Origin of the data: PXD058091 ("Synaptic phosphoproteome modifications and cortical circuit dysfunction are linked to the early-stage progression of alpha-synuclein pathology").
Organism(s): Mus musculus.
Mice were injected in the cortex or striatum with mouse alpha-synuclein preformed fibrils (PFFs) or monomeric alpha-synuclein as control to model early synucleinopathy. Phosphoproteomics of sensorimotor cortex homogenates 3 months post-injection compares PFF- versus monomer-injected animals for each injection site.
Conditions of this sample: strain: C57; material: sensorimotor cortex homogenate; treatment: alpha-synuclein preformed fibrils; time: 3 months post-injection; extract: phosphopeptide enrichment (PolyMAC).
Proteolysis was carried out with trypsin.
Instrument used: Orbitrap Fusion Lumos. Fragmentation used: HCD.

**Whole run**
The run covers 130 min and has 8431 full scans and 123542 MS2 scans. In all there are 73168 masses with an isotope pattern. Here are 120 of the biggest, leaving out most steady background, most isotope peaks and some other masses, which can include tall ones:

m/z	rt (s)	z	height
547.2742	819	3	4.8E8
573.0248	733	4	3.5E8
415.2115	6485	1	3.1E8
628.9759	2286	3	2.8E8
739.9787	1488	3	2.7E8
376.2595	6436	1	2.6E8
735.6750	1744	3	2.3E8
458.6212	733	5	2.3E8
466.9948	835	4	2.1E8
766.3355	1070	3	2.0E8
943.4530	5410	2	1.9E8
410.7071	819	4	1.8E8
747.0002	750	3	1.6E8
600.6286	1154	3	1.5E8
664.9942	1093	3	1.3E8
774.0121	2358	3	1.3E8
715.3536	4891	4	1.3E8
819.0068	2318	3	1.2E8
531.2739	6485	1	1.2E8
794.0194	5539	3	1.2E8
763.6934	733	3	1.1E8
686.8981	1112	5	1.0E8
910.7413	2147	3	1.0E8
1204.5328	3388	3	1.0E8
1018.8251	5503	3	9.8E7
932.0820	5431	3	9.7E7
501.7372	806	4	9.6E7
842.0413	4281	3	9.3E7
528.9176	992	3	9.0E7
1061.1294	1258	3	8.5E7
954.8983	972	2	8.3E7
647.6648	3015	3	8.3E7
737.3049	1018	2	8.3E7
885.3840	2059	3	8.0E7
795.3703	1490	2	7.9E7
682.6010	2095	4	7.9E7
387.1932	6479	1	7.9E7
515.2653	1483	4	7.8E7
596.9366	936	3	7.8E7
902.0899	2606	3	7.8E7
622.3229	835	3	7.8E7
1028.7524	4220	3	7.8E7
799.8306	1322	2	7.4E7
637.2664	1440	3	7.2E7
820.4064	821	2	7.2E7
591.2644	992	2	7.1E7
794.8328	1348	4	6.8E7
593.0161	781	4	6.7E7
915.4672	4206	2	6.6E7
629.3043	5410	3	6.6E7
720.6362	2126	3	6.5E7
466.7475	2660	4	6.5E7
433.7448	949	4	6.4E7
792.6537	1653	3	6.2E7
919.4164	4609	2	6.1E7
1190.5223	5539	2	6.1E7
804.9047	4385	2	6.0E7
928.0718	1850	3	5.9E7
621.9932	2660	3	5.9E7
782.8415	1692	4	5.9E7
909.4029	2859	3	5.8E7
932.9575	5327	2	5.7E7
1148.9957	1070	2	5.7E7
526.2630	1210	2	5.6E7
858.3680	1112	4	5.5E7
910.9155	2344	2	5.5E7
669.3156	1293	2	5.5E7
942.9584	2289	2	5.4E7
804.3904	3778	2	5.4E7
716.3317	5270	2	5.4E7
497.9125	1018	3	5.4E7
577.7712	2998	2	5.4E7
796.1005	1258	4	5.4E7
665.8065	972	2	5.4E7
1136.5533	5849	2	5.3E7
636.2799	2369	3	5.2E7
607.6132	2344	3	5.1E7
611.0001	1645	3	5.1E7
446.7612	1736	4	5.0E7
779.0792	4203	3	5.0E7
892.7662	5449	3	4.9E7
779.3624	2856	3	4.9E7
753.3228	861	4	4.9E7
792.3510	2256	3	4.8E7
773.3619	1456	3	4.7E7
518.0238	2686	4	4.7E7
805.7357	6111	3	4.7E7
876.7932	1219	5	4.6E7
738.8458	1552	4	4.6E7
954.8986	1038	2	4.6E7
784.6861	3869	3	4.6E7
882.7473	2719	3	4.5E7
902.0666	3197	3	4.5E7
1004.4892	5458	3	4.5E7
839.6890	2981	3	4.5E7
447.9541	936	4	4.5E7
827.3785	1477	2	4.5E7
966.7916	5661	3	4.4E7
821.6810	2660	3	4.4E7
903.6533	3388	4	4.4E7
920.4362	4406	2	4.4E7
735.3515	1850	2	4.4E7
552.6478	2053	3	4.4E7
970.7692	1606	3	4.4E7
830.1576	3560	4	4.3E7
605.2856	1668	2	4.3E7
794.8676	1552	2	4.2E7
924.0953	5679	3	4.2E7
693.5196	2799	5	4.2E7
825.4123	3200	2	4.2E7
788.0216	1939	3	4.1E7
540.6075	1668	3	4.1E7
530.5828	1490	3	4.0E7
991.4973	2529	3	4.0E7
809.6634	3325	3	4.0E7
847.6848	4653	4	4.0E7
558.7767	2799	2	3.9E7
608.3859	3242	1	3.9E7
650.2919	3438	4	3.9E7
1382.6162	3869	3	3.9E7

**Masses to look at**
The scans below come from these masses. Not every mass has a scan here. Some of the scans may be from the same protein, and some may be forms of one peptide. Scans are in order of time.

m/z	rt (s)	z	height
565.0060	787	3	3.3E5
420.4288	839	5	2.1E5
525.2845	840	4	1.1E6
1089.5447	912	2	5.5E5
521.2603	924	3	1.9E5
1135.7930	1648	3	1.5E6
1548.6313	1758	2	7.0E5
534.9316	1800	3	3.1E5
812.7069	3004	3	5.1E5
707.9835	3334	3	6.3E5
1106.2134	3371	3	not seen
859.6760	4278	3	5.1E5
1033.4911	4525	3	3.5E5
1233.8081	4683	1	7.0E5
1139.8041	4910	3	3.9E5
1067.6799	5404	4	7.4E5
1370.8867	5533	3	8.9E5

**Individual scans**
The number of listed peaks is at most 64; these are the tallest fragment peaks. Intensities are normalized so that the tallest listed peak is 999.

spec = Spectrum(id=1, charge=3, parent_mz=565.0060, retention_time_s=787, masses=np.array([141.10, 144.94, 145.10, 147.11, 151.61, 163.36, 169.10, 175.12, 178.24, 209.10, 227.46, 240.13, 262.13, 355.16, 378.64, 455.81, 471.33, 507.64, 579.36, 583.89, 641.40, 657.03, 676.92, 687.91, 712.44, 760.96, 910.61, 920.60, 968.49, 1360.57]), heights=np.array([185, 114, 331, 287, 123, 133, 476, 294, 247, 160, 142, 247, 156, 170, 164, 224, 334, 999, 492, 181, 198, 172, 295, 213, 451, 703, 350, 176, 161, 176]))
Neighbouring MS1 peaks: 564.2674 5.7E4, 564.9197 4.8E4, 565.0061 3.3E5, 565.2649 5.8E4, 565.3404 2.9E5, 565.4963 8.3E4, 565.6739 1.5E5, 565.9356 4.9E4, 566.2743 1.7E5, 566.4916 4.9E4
Fragment ions:
- y1+ +K, 147.11
- y4+ +PVK, 471.33
- y8+, 910.61
- y8++, 455.81
- y11++ +GKA, 583.89
- y12++ +D, 641.40
- y13++ +A, 676.92
- y14++ +A, 712.44
- y15++ +P, 760.96
- y15+++, 507.64
- a2+, 145.10
- internal PA-CO, 141.10
- internal PA, 169.10
- internal PAA, 240.13
- internal PAAD, 355.16
Peptide call: ATPAADGKAPLTKPVKK (confidence 0.99)

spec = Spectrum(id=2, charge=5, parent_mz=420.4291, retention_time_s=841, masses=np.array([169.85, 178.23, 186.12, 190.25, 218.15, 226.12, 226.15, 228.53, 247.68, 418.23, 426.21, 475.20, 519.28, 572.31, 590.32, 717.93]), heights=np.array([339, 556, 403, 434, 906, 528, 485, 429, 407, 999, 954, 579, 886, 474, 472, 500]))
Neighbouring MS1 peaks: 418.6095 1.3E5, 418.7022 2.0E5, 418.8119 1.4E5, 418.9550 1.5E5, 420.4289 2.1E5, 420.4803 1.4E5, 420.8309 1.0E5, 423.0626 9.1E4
Fragment ions:
- y2+ +AK, 218.15
- y4+ +AE, 418.23
- y5+ +T, 519.28
- y6+ +A, 590.32
- b2+ +GK, 186.12
- y6-H2O+, 572.31
- internal PQ, 226.12
- internal PK, 226.15
Peptide call: GKSASSPKPDTKVPQATAEAK (confidence 0.90)

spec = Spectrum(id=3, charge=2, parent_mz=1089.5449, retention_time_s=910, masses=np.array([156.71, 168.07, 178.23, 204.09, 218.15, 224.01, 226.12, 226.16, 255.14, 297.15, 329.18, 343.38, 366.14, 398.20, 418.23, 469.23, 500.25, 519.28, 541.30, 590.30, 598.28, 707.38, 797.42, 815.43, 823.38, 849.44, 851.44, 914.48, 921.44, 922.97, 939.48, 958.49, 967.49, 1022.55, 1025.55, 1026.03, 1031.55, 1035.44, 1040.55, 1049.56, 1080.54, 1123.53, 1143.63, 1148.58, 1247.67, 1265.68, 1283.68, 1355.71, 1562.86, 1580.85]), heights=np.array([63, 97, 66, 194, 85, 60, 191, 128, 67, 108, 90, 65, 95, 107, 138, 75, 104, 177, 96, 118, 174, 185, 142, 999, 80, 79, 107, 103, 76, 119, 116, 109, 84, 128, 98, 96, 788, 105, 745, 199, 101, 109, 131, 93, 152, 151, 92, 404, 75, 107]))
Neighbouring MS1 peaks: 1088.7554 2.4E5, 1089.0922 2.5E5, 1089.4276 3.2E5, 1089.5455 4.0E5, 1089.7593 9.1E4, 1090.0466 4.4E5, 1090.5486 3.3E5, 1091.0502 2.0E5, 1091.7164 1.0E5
Compared with scan 2, this peptide measures about 79.97 Da heavier. Recurring here: that scan's y2+, y4+, y5+ and y6+.
Fragment ions:
- y2+ +AK, 218.15
- y4+ +AE, 418.23
- y5+ +T, 519.28
- y6+ +A, 590.30
- y8+ +PQ, 815.43
- y9+ +V, 914.48
- y11+ +TK, 1143.63
- y13+ +PD, 1355.71
- y15+ +PK, 1580.85
- b8+, 823.38
- b10+ +PD, 1035.44
- y3-H2O+, 329.18
- y8-H2O+, 797.42
- y10-NH3+, 1025.55
- y15-H2O+, 1562.86
- b3-H2O+, 255.14
- b6-H3PO4+, 500.25
- b10-H3PO4++, 469.23
- b13-H3PO4+, 1265.68
- b20-H3PO4++, 967.49
- parent-H3PO4++, 1040.55
- parent-H2O++, 1080.54
- internal PQ, 226.12
- internal PK, 226.16
- internal PQA, 297.15
- internal PQAT, 398.20
- internal PQATAE, 598.28
Peptide call: GKSASS[Phospho]PKPDTKVPQATAEAK (confidence 0.55); else GKS[Phospho]ASSPKPDTKVPQATAEAK (confidence 0.30); else GKSAS[Phospho]SPKPDTKVPQATAEAK (confidence 0.15)
The peaks do not settle the modification site.

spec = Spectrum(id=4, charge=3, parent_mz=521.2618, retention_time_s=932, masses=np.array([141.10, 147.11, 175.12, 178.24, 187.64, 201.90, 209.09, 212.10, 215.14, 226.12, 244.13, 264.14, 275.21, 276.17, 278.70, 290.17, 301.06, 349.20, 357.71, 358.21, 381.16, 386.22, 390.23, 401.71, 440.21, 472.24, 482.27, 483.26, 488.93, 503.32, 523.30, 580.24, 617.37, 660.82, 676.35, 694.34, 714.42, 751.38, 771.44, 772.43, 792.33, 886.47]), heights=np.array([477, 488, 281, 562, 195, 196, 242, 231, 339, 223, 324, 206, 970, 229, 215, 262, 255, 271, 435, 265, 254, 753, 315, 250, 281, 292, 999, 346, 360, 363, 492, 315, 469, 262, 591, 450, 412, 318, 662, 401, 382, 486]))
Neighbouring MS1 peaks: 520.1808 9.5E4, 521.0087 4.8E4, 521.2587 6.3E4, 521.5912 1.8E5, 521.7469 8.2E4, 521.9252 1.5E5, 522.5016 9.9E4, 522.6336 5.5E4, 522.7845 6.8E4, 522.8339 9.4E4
Fragment ions:
- y1+ +K, 147.11
- y2+ +K, 275.21
- y3+ +D, 390.23
- y4+ +I, 503.32
- y5+ +N, 617.37
- y6+ +P, 714.42
- y6++, 357.71
- y7+ +G, 771.44
- y7++, 386.22
- b4+, 580.24
- y9-NH3++, 483.26
- b4-H3PO4+, 482.27
- b5-H3PO4++, 290.17
- a2+, 215.14
- internal PN, 212.10
- internal DK, 244.13
- internal PNID, 440.21
Peptide call: LERT[Phospho]PNGPNIDKK (confidence 0.99)

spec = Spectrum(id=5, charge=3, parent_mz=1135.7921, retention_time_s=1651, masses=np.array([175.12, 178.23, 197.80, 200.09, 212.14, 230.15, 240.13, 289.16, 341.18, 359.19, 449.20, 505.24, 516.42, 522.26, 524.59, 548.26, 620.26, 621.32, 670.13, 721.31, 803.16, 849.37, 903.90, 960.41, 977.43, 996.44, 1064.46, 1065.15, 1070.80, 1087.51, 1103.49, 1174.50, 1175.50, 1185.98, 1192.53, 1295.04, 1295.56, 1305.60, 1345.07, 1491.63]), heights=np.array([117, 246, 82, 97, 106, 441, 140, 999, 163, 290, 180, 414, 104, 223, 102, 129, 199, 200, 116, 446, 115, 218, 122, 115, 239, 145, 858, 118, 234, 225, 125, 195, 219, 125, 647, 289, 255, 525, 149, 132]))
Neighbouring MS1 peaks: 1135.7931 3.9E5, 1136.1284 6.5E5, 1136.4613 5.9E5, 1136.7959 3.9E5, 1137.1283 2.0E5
Fragment ions:
- y1+ +R, 175.12
- y3+ +GG, 289.16
- y5+ +TD, 505.24
- y6+ +D, 620.26
- y7+ +T, 721.31
- y8+ +Q, 849.37
- y9+ +Q, 977.43
- y10+ +S, 1064.46
- y11+ +Q, 1192.53
- y12+ +L, 1305.60
- b2+ +TK, 230.15
- b3+ +E, 359.19
- b4+ +Y, 522.26
- b5+ +V, 621.32
- y11-H2O+, 1174.50
- y11-NH3+, 1175.50
- y21-H3PO4++, 1185.98
- b2-H2O+, 212.14
- b3-H2O+, 341.18
Peptide call: TKEYVSNDAT[Phospho]QS[Phospho]DDEEKLQSQQTDTDGGR (confidence 0.70); else TKEYVS[Phospho]NDATQS[Phospho]DDEEKLQSQQTDTDGGR (confidence 0.15); else TKEYVS[Phospho]NDAT[Phospho]QSDDEEKLQSQQTDTDGGR (confidence 0.15)
The peaks do not settle the modification site.

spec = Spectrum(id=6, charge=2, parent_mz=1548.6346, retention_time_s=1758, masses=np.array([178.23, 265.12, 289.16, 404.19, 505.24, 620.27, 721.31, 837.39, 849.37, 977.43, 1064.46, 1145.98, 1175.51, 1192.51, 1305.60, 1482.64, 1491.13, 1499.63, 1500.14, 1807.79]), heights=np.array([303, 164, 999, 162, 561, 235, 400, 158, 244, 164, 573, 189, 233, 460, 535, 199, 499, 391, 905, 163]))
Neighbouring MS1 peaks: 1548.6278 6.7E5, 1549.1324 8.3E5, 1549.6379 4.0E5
Fragment ions:
- y3+ +GGR, 289.16
- y4+ +D, 404.19
- y5+ +T, 505.24
- y6+ +D, 620.27
- y7+ +T, 721.31
- y8+ +Q, 849.37
- y9+ +Q, 977.43
- y10+ +S, 1064.46
- y11+ +Q, 1192.51
- y12+ +L, 1305.60
- y15-H2O++, 837.39
- a2+, 265.12
- parent-H3PO4++, 1499.63
- parent-H3PO4++ M+1, 1500.14
Peptide call: EYVS[Phospho]NDATQSDDEEKLQSQQTDTDGGR (confidence 0.40); else EYVSNDATQS[Phospho]DDEEKLQSQQTDTDGGR (confidence 0.30); else EYVSNDAT[Phospho]QSDDEEKLQSQQTDTDGGR (confidence 0.15)
The peaks do not settle the modification site.

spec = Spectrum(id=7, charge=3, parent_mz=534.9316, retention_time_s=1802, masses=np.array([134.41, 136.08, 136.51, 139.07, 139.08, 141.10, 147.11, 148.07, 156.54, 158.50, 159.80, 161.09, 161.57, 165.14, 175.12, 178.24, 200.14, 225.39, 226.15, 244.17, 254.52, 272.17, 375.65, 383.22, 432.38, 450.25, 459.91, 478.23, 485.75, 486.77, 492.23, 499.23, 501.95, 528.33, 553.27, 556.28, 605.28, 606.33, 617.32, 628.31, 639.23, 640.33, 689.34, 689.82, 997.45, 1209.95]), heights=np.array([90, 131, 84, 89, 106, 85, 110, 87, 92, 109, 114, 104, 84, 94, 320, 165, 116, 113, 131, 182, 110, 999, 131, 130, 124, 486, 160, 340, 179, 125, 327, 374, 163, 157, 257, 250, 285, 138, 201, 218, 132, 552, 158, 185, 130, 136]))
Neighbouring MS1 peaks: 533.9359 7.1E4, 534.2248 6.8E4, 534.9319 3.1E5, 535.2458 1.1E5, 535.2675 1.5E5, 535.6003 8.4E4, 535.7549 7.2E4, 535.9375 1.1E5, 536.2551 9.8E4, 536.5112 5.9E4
Fragment ions:
- y1+ +R, 175.12
- y2+ +P, 272.17
- y8++, 499.23
- y10++ +PD, 605.28
- y13+++ +PPA, 492.23
- b2+ +KP, 226.15
- b6+, 606.33
- y8-H3PO4++, 450.25
- y10-H3PO4++, 556.28
- y12-H3PO4++, 640.33
- b12-H3PO4++, 617.32
- internal PPAPD, 478.23
Peptide call: KPPAPDPFARSS[Phospho]PR (confidence 0.85); else KPPAPDPFARS[Phospho]SPR (confidence 0.05)
The peaks do not settle the modification site.

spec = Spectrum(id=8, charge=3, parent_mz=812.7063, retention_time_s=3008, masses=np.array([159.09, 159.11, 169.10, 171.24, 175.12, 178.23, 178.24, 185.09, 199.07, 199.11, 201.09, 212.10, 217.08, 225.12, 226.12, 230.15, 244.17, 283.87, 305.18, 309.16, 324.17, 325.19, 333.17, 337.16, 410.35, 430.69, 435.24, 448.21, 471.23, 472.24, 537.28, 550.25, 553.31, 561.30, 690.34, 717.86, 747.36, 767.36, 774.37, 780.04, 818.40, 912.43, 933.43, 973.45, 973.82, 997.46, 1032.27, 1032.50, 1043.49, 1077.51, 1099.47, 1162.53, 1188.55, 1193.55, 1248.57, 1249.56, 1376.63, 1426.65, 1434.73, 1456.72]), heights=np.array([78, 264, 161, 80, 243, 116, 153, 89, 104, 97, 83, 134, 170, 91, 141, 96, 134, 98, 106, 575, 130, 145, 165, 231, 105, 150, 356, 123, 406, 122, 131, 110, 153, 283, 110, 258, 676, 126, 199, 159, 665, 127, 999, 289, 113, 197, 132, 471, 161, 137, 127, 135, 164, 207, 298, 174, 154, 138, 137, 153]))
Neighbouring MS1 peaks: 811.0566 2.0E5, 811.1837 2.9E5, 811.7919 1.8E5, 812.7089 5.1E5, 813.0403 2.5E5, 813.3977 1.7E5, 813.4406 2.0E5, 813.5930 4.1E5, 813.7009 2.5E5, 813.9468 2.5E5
Fragment ions:
- y1+ +R, 175.12
- y4+ +GSE, 448.21
- y5+ +L, 561.30
- y6+ +E, 690.34
- y7+ +G, 747.36
- y8+ +A, 818.40
- y9+ +D, 933.43
- y10+ +V, 1032.50
- y12+ +SE, 1248.57
- y14+ +GA, 1376.63
- b8++, 430.69
- b9+ +L, 973.45
- b12+ +SGA, 1188.55
- y6-NH3++, 337.16
- b5-H3PO4+, 471.23
- b7-H3PO4++, 333.17
- b11-H2O++, 550.25
- parent-H3PO4+++, 780.04
- internal SE-H2O, 199.07
- internal SE, 217.08
Peptide call: SARSS[Phospho]PPPLSGASEVDAGELGSER (confidence 0.70); else SARS[Phospho]SPPPLSGASEVDAGELGSER (confidence 0.15); else S[Phospho]ARSSPPPLSGASEVDAGELGSER (confidence 0.10)
The peaks do not settle the modification site.

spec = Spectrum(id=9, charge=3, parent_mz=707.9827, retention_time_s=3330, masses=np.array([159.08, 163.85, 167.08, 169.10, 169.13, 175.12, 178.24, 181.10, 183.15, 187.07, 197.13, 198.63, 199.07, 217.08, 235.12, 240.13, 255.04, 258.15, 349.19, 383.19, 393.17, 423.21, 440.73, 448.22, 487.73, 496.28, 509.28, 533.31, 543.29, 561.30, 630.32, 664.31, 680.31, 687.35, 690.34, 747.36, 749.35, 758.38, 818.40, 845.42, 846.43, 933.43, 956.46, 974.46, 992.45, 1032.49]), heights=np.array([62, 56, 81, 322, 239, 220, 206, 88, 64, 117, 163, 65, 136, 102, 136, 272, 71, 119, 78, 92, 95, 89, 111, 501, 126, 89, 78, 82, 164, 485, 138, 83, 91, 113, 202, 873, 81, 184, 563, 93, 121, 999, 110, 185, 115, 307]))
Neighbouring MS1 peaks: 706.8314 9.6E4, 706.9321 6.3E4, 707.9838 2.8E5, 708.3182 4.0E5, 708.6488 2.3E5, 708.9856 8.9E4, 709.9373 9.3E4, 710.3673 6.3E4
Fragment ions:
- y1+ +R, 175.12
- y4+ +GSE, 448.22
- y5+ +L, 561.30
- y6+ +E, 690.34
- y7+ +G, 747.36
- y8+ +A, 818.40
- y9+ +D, 933.43
- y10+ +V, 1032.49
- b2+ +SS[Phospho], 255.04
- y5-H2O+, 543.29
- internal AS, 159.08
- internal DA, 187.07
- internal SE-H2O, 199.07
- internal SE, 217.08
- internal LSG-H2O, 240.13
- internal LSG, 258.15
Peptide call: SS[Phospho]PPPLSGASEVDAGELGSER (confidence 0.65); else S[Phospho]SPPPLSGASEVDAGELGSER (confidence 0.10); else SSPPPLS[Phospho]GASEVDAGELGSER (confidence 0.05); else SSPPPLSGAS[Phospho]EVDAGELGSER (confidence 0.05)
The peaks do not settle the modification site.

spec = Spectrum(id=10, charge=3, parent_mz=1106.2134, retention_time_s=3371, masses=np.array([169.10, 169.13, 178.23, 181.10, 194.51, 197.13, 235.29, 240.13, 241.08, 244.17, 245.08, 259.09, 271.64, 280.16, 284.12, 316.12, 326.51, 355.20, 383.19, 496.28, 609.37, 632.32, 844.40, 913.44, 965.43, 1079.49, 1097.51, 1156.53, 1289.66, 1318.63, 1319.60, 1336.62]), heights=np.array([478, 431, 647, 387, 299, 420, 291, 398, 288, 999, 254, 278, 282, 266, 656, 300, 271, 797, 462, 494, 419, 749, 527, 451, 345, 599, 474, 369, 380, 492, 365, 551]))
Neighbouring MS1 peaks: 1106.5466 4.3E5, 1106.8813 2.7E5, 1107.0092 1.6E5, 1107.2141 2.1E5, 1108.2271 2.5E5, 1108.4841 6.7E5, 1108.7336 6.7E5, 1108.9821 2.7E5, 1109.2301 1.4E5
Fragment ions:
- y2+ +PK, 244.17
- y6+, 632.32
- y8+ +PD, 844.40
- b3+ +ADP, 284.12
- b4+ +V, 383.19
- b5+ +L, 496.28
- b6+ +L, 609.37
- y3-H2O+, 355.20
- y9-H3PO4+, 913.44
- y11-H3PO4+, 1097.51
- y14-H3PO4+, 1336.62
- internal PA, 169.10
- internal PV-CO, 169.13
- internal PV, 197.13
- internal PAA, 240.13
Peptide call: ADPVLLNNHSNLKPAPTVPAAPSS[Phospho]PDATSEPK as its M+1 isotope (confidence 0.65); else ADPVLLNNHSNLKPAPTVPAAPS[Phospho]SPDATSEPK as its M+1 isotope (confidence 0.20)
The peaks do not settle the modification site.

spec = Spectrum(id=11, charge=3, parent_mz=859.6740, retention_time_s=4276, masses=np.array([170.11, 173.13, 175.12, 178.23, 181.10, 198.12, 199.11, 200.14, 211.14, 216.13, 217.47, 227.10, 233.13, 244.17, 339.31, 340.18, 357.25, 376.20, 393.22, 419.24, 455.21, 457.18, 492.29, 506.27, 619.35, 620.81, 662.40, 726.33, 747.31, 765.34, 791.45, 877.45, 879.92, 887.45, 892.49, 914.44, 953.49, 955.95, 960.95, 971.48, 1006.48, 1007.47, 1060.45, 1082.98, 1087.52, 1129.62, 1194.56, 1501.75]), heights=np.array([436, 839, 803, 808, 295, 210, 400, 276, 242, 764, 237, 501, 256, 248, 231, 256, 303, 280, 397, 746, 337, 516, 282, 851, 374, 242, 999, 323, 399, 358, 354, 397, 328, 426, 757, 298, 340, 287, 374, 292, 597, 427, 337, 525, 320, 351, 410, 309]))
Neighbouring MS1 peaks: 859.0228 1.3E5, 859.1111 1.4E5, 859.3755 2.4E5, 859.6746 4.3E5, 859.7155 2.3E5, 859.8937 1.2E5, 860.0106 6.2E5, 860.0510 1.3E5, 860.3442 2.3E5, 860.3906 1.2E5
Fragment ions:
- y1+ +R, 175.12
- y3+ +PF, 419.24
- y4+ +S, 506.27
- y5+ +L, 619.35
- y7+ +EE, 877.45
- y8+ +E, 1006.48
- y10+ +GM, 1194.56
- b4-H3PO4+, 457.18
Peptide call: HS[Phospho]SYPAGTEEDEGMEEELSPFR (confidence 0.45); else HSS[Phospho]YPAGTEEDEGMEEELSPFR (confidence 0.40)
The peaks do not settle the modification site.

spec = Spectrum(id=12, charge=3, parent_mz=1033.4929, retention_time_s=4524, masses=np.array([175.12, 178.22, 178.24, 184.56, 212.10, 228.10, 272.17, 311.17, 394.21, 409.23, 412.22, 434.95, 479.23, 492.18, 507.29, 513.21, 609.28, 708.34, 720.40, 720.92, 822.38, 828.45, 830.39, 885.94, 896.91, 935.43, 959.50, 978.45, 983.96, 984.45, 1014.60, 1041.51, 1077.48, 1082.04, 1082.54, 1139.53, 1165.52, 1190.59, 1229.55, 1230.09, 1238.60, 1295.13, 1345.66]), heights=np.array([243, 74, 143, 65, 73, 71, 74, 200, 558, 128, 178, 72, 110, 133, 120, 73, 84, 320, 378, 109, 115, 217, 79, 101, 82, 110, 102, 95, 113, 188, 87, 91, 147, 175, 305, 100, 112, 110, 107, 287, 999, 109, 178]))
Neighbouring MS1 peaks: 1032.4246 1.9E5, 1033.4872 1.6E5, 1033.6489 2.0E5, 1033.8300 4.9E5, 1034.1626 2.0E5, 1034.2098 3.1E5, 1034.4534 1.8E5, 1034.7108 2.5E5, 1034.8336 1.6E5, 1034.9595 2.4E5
Fragment ions:
- y1+ +R, 175.12
- y12++, 720.40
- y14++ +TD, 828.45
- y15++ +D, 885.94
- y16++ +F, 959.50
- y19++ +SSA, 1082.04
- y22++ +PTD, 1238.60
- y23++ +L, 1295.13
- y24++ +T, 1345.66
- y9-NH3+, 1014.60
- y22-NH3++, 1230.09
- b3-H3PO4+, 311.17
- b4-H3PO4+, 412.22
- b4-H2O+, 492.18
- y19++ M+1, 1082.54
Peptide call: S[Phospho]LQTLPTDSSAFDTDTFC[Carbamidomethyl]PPRPKPLAR (confidence 0.90)

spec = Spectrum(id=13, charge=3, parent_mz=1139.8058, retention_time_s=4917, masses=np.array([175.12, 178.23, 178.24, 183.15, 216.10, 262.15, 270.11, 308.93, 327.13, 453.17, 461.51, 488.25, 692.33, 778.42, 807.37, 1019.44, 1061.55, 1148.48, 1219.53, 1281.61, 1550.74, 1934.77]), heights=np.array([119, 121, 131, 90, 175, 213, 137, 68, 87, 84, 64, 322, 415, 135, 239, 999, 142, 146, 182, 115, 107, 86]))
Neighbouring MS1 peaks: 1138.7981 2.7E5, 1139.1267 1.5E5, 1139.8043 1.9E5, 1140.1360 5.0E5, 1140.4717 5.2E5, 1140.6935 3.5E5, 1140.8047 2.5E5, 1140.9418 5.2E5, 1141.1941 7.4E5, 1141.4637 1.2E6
Fragment ions:
- y1+ +R, 175.12
- y2+ +S, 262.15
- y4+ +PE, 488.25
- y6+ +GF, 692.33
- y7+ +D, 807.37
- y9+ +PD, 1019.44
- y10+ +E, 1148.48
- y11+ +A, 1219.53
- b2+ +SQ, 216.10
- b7+, 778.42
- b12+, 1281.61
- b10-H2O+, 1061.55
- internal PGD, 270.11
- internal GPGD, 327.13
Peptide call: SQLQALHIGMDSSS[Phospho]IGS[Phospho]GPGDAEPDDGFPESR (confidence 0.20); else SQLQALHIGMDSS[Phospho]SIGS[Phospho]GPGDAEPDDGFPESR (confidence 0.20); else SQLQALHIGMDSS[Phospho]S[Phospho]IGSGPGDAEPDDGFPESR (confidence 0.20); else SQLQALHIGMDS[Phospho]SSIGS[Phospho]GPGDAEPDDGFPESR (confidence 0.10)
The peaks do not settle the modification site.

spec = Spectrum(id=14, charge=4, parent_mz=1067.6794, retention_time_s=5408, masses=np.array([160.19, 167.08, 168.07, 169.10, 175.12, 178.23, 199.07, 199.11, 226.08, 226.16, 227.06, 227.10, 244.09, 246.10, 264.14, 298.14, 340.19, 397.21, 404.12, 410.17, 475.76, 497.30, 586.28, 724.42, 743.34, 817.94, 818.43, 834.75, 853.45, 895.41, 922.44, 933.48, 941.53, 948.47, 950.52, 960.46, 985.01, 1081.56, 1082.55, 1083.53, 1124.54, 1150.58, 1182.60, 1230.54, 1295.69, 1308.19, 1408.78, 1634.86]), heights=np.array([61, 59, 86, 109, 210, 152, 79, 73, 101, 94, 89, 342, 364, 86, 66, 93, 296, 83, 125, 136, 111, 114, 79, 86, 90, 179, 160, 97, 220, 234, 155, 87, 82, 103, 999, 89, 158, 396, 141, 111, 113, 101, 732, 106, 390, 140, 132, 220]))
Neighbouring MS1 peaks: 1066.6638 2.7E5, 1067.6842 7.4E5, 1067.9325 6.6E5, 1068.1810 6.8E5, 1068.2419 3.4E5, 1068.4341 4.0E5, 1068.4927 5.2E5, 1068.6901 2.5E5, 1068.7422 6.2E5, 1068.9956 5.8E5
Fragment ions:
- y1+ +R, 175.12
- y4+ +GHK, 497.30
- y6+ +NL, 724.42
- y7+ +E, 853.45
- y8+ +P, 950.52
- y8++, 475.76
- y9+ +M, 1081.56
- y10+ +T, 1182.60
- y11+ +I, 1295.69
- y12+ +I, 1408.78
- y14+ +PE, 1634.86
- y14++, 817.94
- b2+ +DQ, 244.09
- b3+ +C[Carbamidomethyl], 404.12
- y8-NH3+, 933.48
- b2-H2O+, 226.08
- b2-NH3+, 227.06
- internal AP, 169.10
- internal PE-CO, 199.11
- internal PE, 227.10
- internal APE, 298.14
- internal PEI, 340.19
- internal FFD, 410.17
Peptide call: DQC[Carbamidomethyl]C[Carbamidomethyl]S[Phospho]GKGDMSDEDDENEFFDAPEIITMPENLGHKR as its M+1 isotope (confidence 0.40); else DQC[Carbamidomethyl]C[Carbamidomethyl]SGKGDMS[Phospho]DEDDENEFFDAPEIITMPENLGHKR as its M+1 isotope (confidence 0.30); else DQC[Carbamidomethyl]C[Carbamidomethyl]S[Phospho]GKGDMSDEDDEN[Deamidated]EFFDAPEIITMPENLGHKR (confidence 0.20)

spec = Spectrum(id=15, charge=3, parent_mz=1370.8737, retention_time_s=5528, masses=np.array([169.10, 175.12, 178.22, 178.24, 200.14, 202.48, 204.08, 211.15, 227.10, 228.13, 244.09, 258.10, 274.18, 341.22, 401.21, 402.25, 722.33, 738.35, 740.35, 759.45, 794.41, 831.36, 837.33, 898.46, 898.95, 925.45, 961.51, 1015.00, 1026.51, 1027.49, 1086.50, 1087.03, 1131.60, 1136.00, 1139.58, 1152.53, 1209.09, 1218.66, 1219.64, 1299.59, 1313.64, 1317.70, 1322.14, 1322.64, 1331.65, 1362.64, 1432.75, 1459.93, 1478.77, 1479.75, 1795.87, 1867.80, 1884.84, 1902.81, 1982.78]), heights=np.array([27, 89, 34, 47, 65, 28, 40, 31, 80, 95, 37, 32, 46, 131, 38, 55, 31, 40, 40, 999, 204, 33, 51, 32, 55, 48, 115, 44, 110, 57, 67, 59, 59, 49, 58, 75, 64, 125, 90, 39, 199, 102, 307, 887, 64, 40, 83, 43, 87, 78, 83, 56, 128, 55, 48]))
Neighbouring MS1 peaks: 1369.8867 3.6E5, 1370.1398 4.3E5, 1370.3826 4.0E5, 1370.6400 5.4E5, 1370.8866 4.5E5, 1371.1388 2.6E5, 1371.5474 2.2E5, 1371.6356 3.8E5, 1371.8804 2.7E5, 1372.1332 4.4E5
Fragment ions:
- y7+, 794.41
- y8+ +M, 925.45
- y9+ +T, 1026.51
- y10+ +I, 1139.58
- y13+ +PEI, 1478.77
- b2+ +DQ, 244.09
- b34++, 1982.78
Peptide call: DQC[Carbamidomethyl]C[Carbamidomethyl]S[Phospho]GKGDMSDEDDENEFFDAPEIITMPENLGHK (confidence 0.30); else DQC[Carbamidomethyl]C[Carbamidomethyl]SGKGDMS[Phospho]DEDDENEFFDAPEIITMPENLGHK (confidence 0.30)
The peaks do not settle the modification site.

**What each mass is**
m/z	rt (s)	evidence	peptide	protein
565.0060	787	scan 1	ATPAADGKAPLTKPVKK	Cend1
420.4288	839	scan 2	GKSASSPKPDTKVPQATAEAK	Cend1
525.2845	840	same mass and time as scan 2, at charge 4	GKSASSPKPDTKVPQATAEAK	Cend1
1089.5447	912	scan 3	GKSASS[Phospho]PKPDTKVPQATAEAK (site uncertain)	Cend1
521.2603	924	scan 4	LERT[Phospho]PNGPNIDKK	Hsph1
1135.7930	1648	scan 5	TKEYVSNDAT[Phospho]QS[Phospho]DDEEKLQSQQTDTDGGR (site uncertain)	Wdr44
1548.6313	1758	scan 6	EYVS[Phospho]NDATQSDDEEKLQSQQTDTDGGR (site uncertain)	Wdr44
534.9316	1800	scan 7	KPPAPDPFARSS[Phospho]PR (site uncertain)	Rock2
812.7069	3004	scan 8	SARSS[Phospho]PPPLSGASEVDAGELGSER (site uncertain)	Dpy19l1
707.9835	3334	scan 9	SS[Phospho]PPPLSGASEVDAGELGSER (site uncertain)	Dpy19l1
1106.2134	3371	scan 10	ADPVLLNNHSNLKPAPTVPAAPSS[Phospho]PDATSEPK as its M+1 isotope (site uncertain)	Cend1
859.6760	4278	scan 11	HS[Phospho]SYPAGTEEDEGMEEELSPFR (site uncertain)	Bad
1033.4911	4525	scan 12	S[Phospho]LQTLPTDSSAFDTDTFC[Carbamidomethyl]PPRPKPLAR	Mief1
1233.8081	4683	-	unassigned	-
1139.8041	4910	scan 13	SQLQALHIGMDSSS[Phospho]IGS[Phospho]GPGDAEPDDGFPESR (only a guess)	Rock2, if the peptide is right
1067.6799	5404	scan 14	DQC[Carbamidomethyl]C[Carbamidomethyl]S[Phospho]GKGDMSDEDDENEFFDAPEIITMPENLGHKR as its M+1 isotope (modification uncertain)	Osbp
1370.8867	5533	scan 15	DQC[Carbamidomethyl]C[Carbamidomethyl]S[Phospho]GKGDMSDEDDENEFFDAPEIITMPENLGHK (only a guess)	Osbp, if the peptide is right

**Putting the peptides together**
- Scans 1, 2, 3 and 10: 3 peptides of Cell cycle exit and neuronal differentiation protein 1 (Cend1, Q9JKC6). These scans cover residues 5-42 and 67-98 of its 149 residues.
- Scans 5 and 6: 2 peptides of WD repeat-containing protein 44 (Wdr44, Q6NVE8). These scans cover residues 394-422 of its 915 residues.
- Scans 8 and 9: 2 peptides of Protein C-mannosyl-transferase DPY19L1 (Dpy19l1, A6X919). These scans cover residues 19-42 of its 746 residues.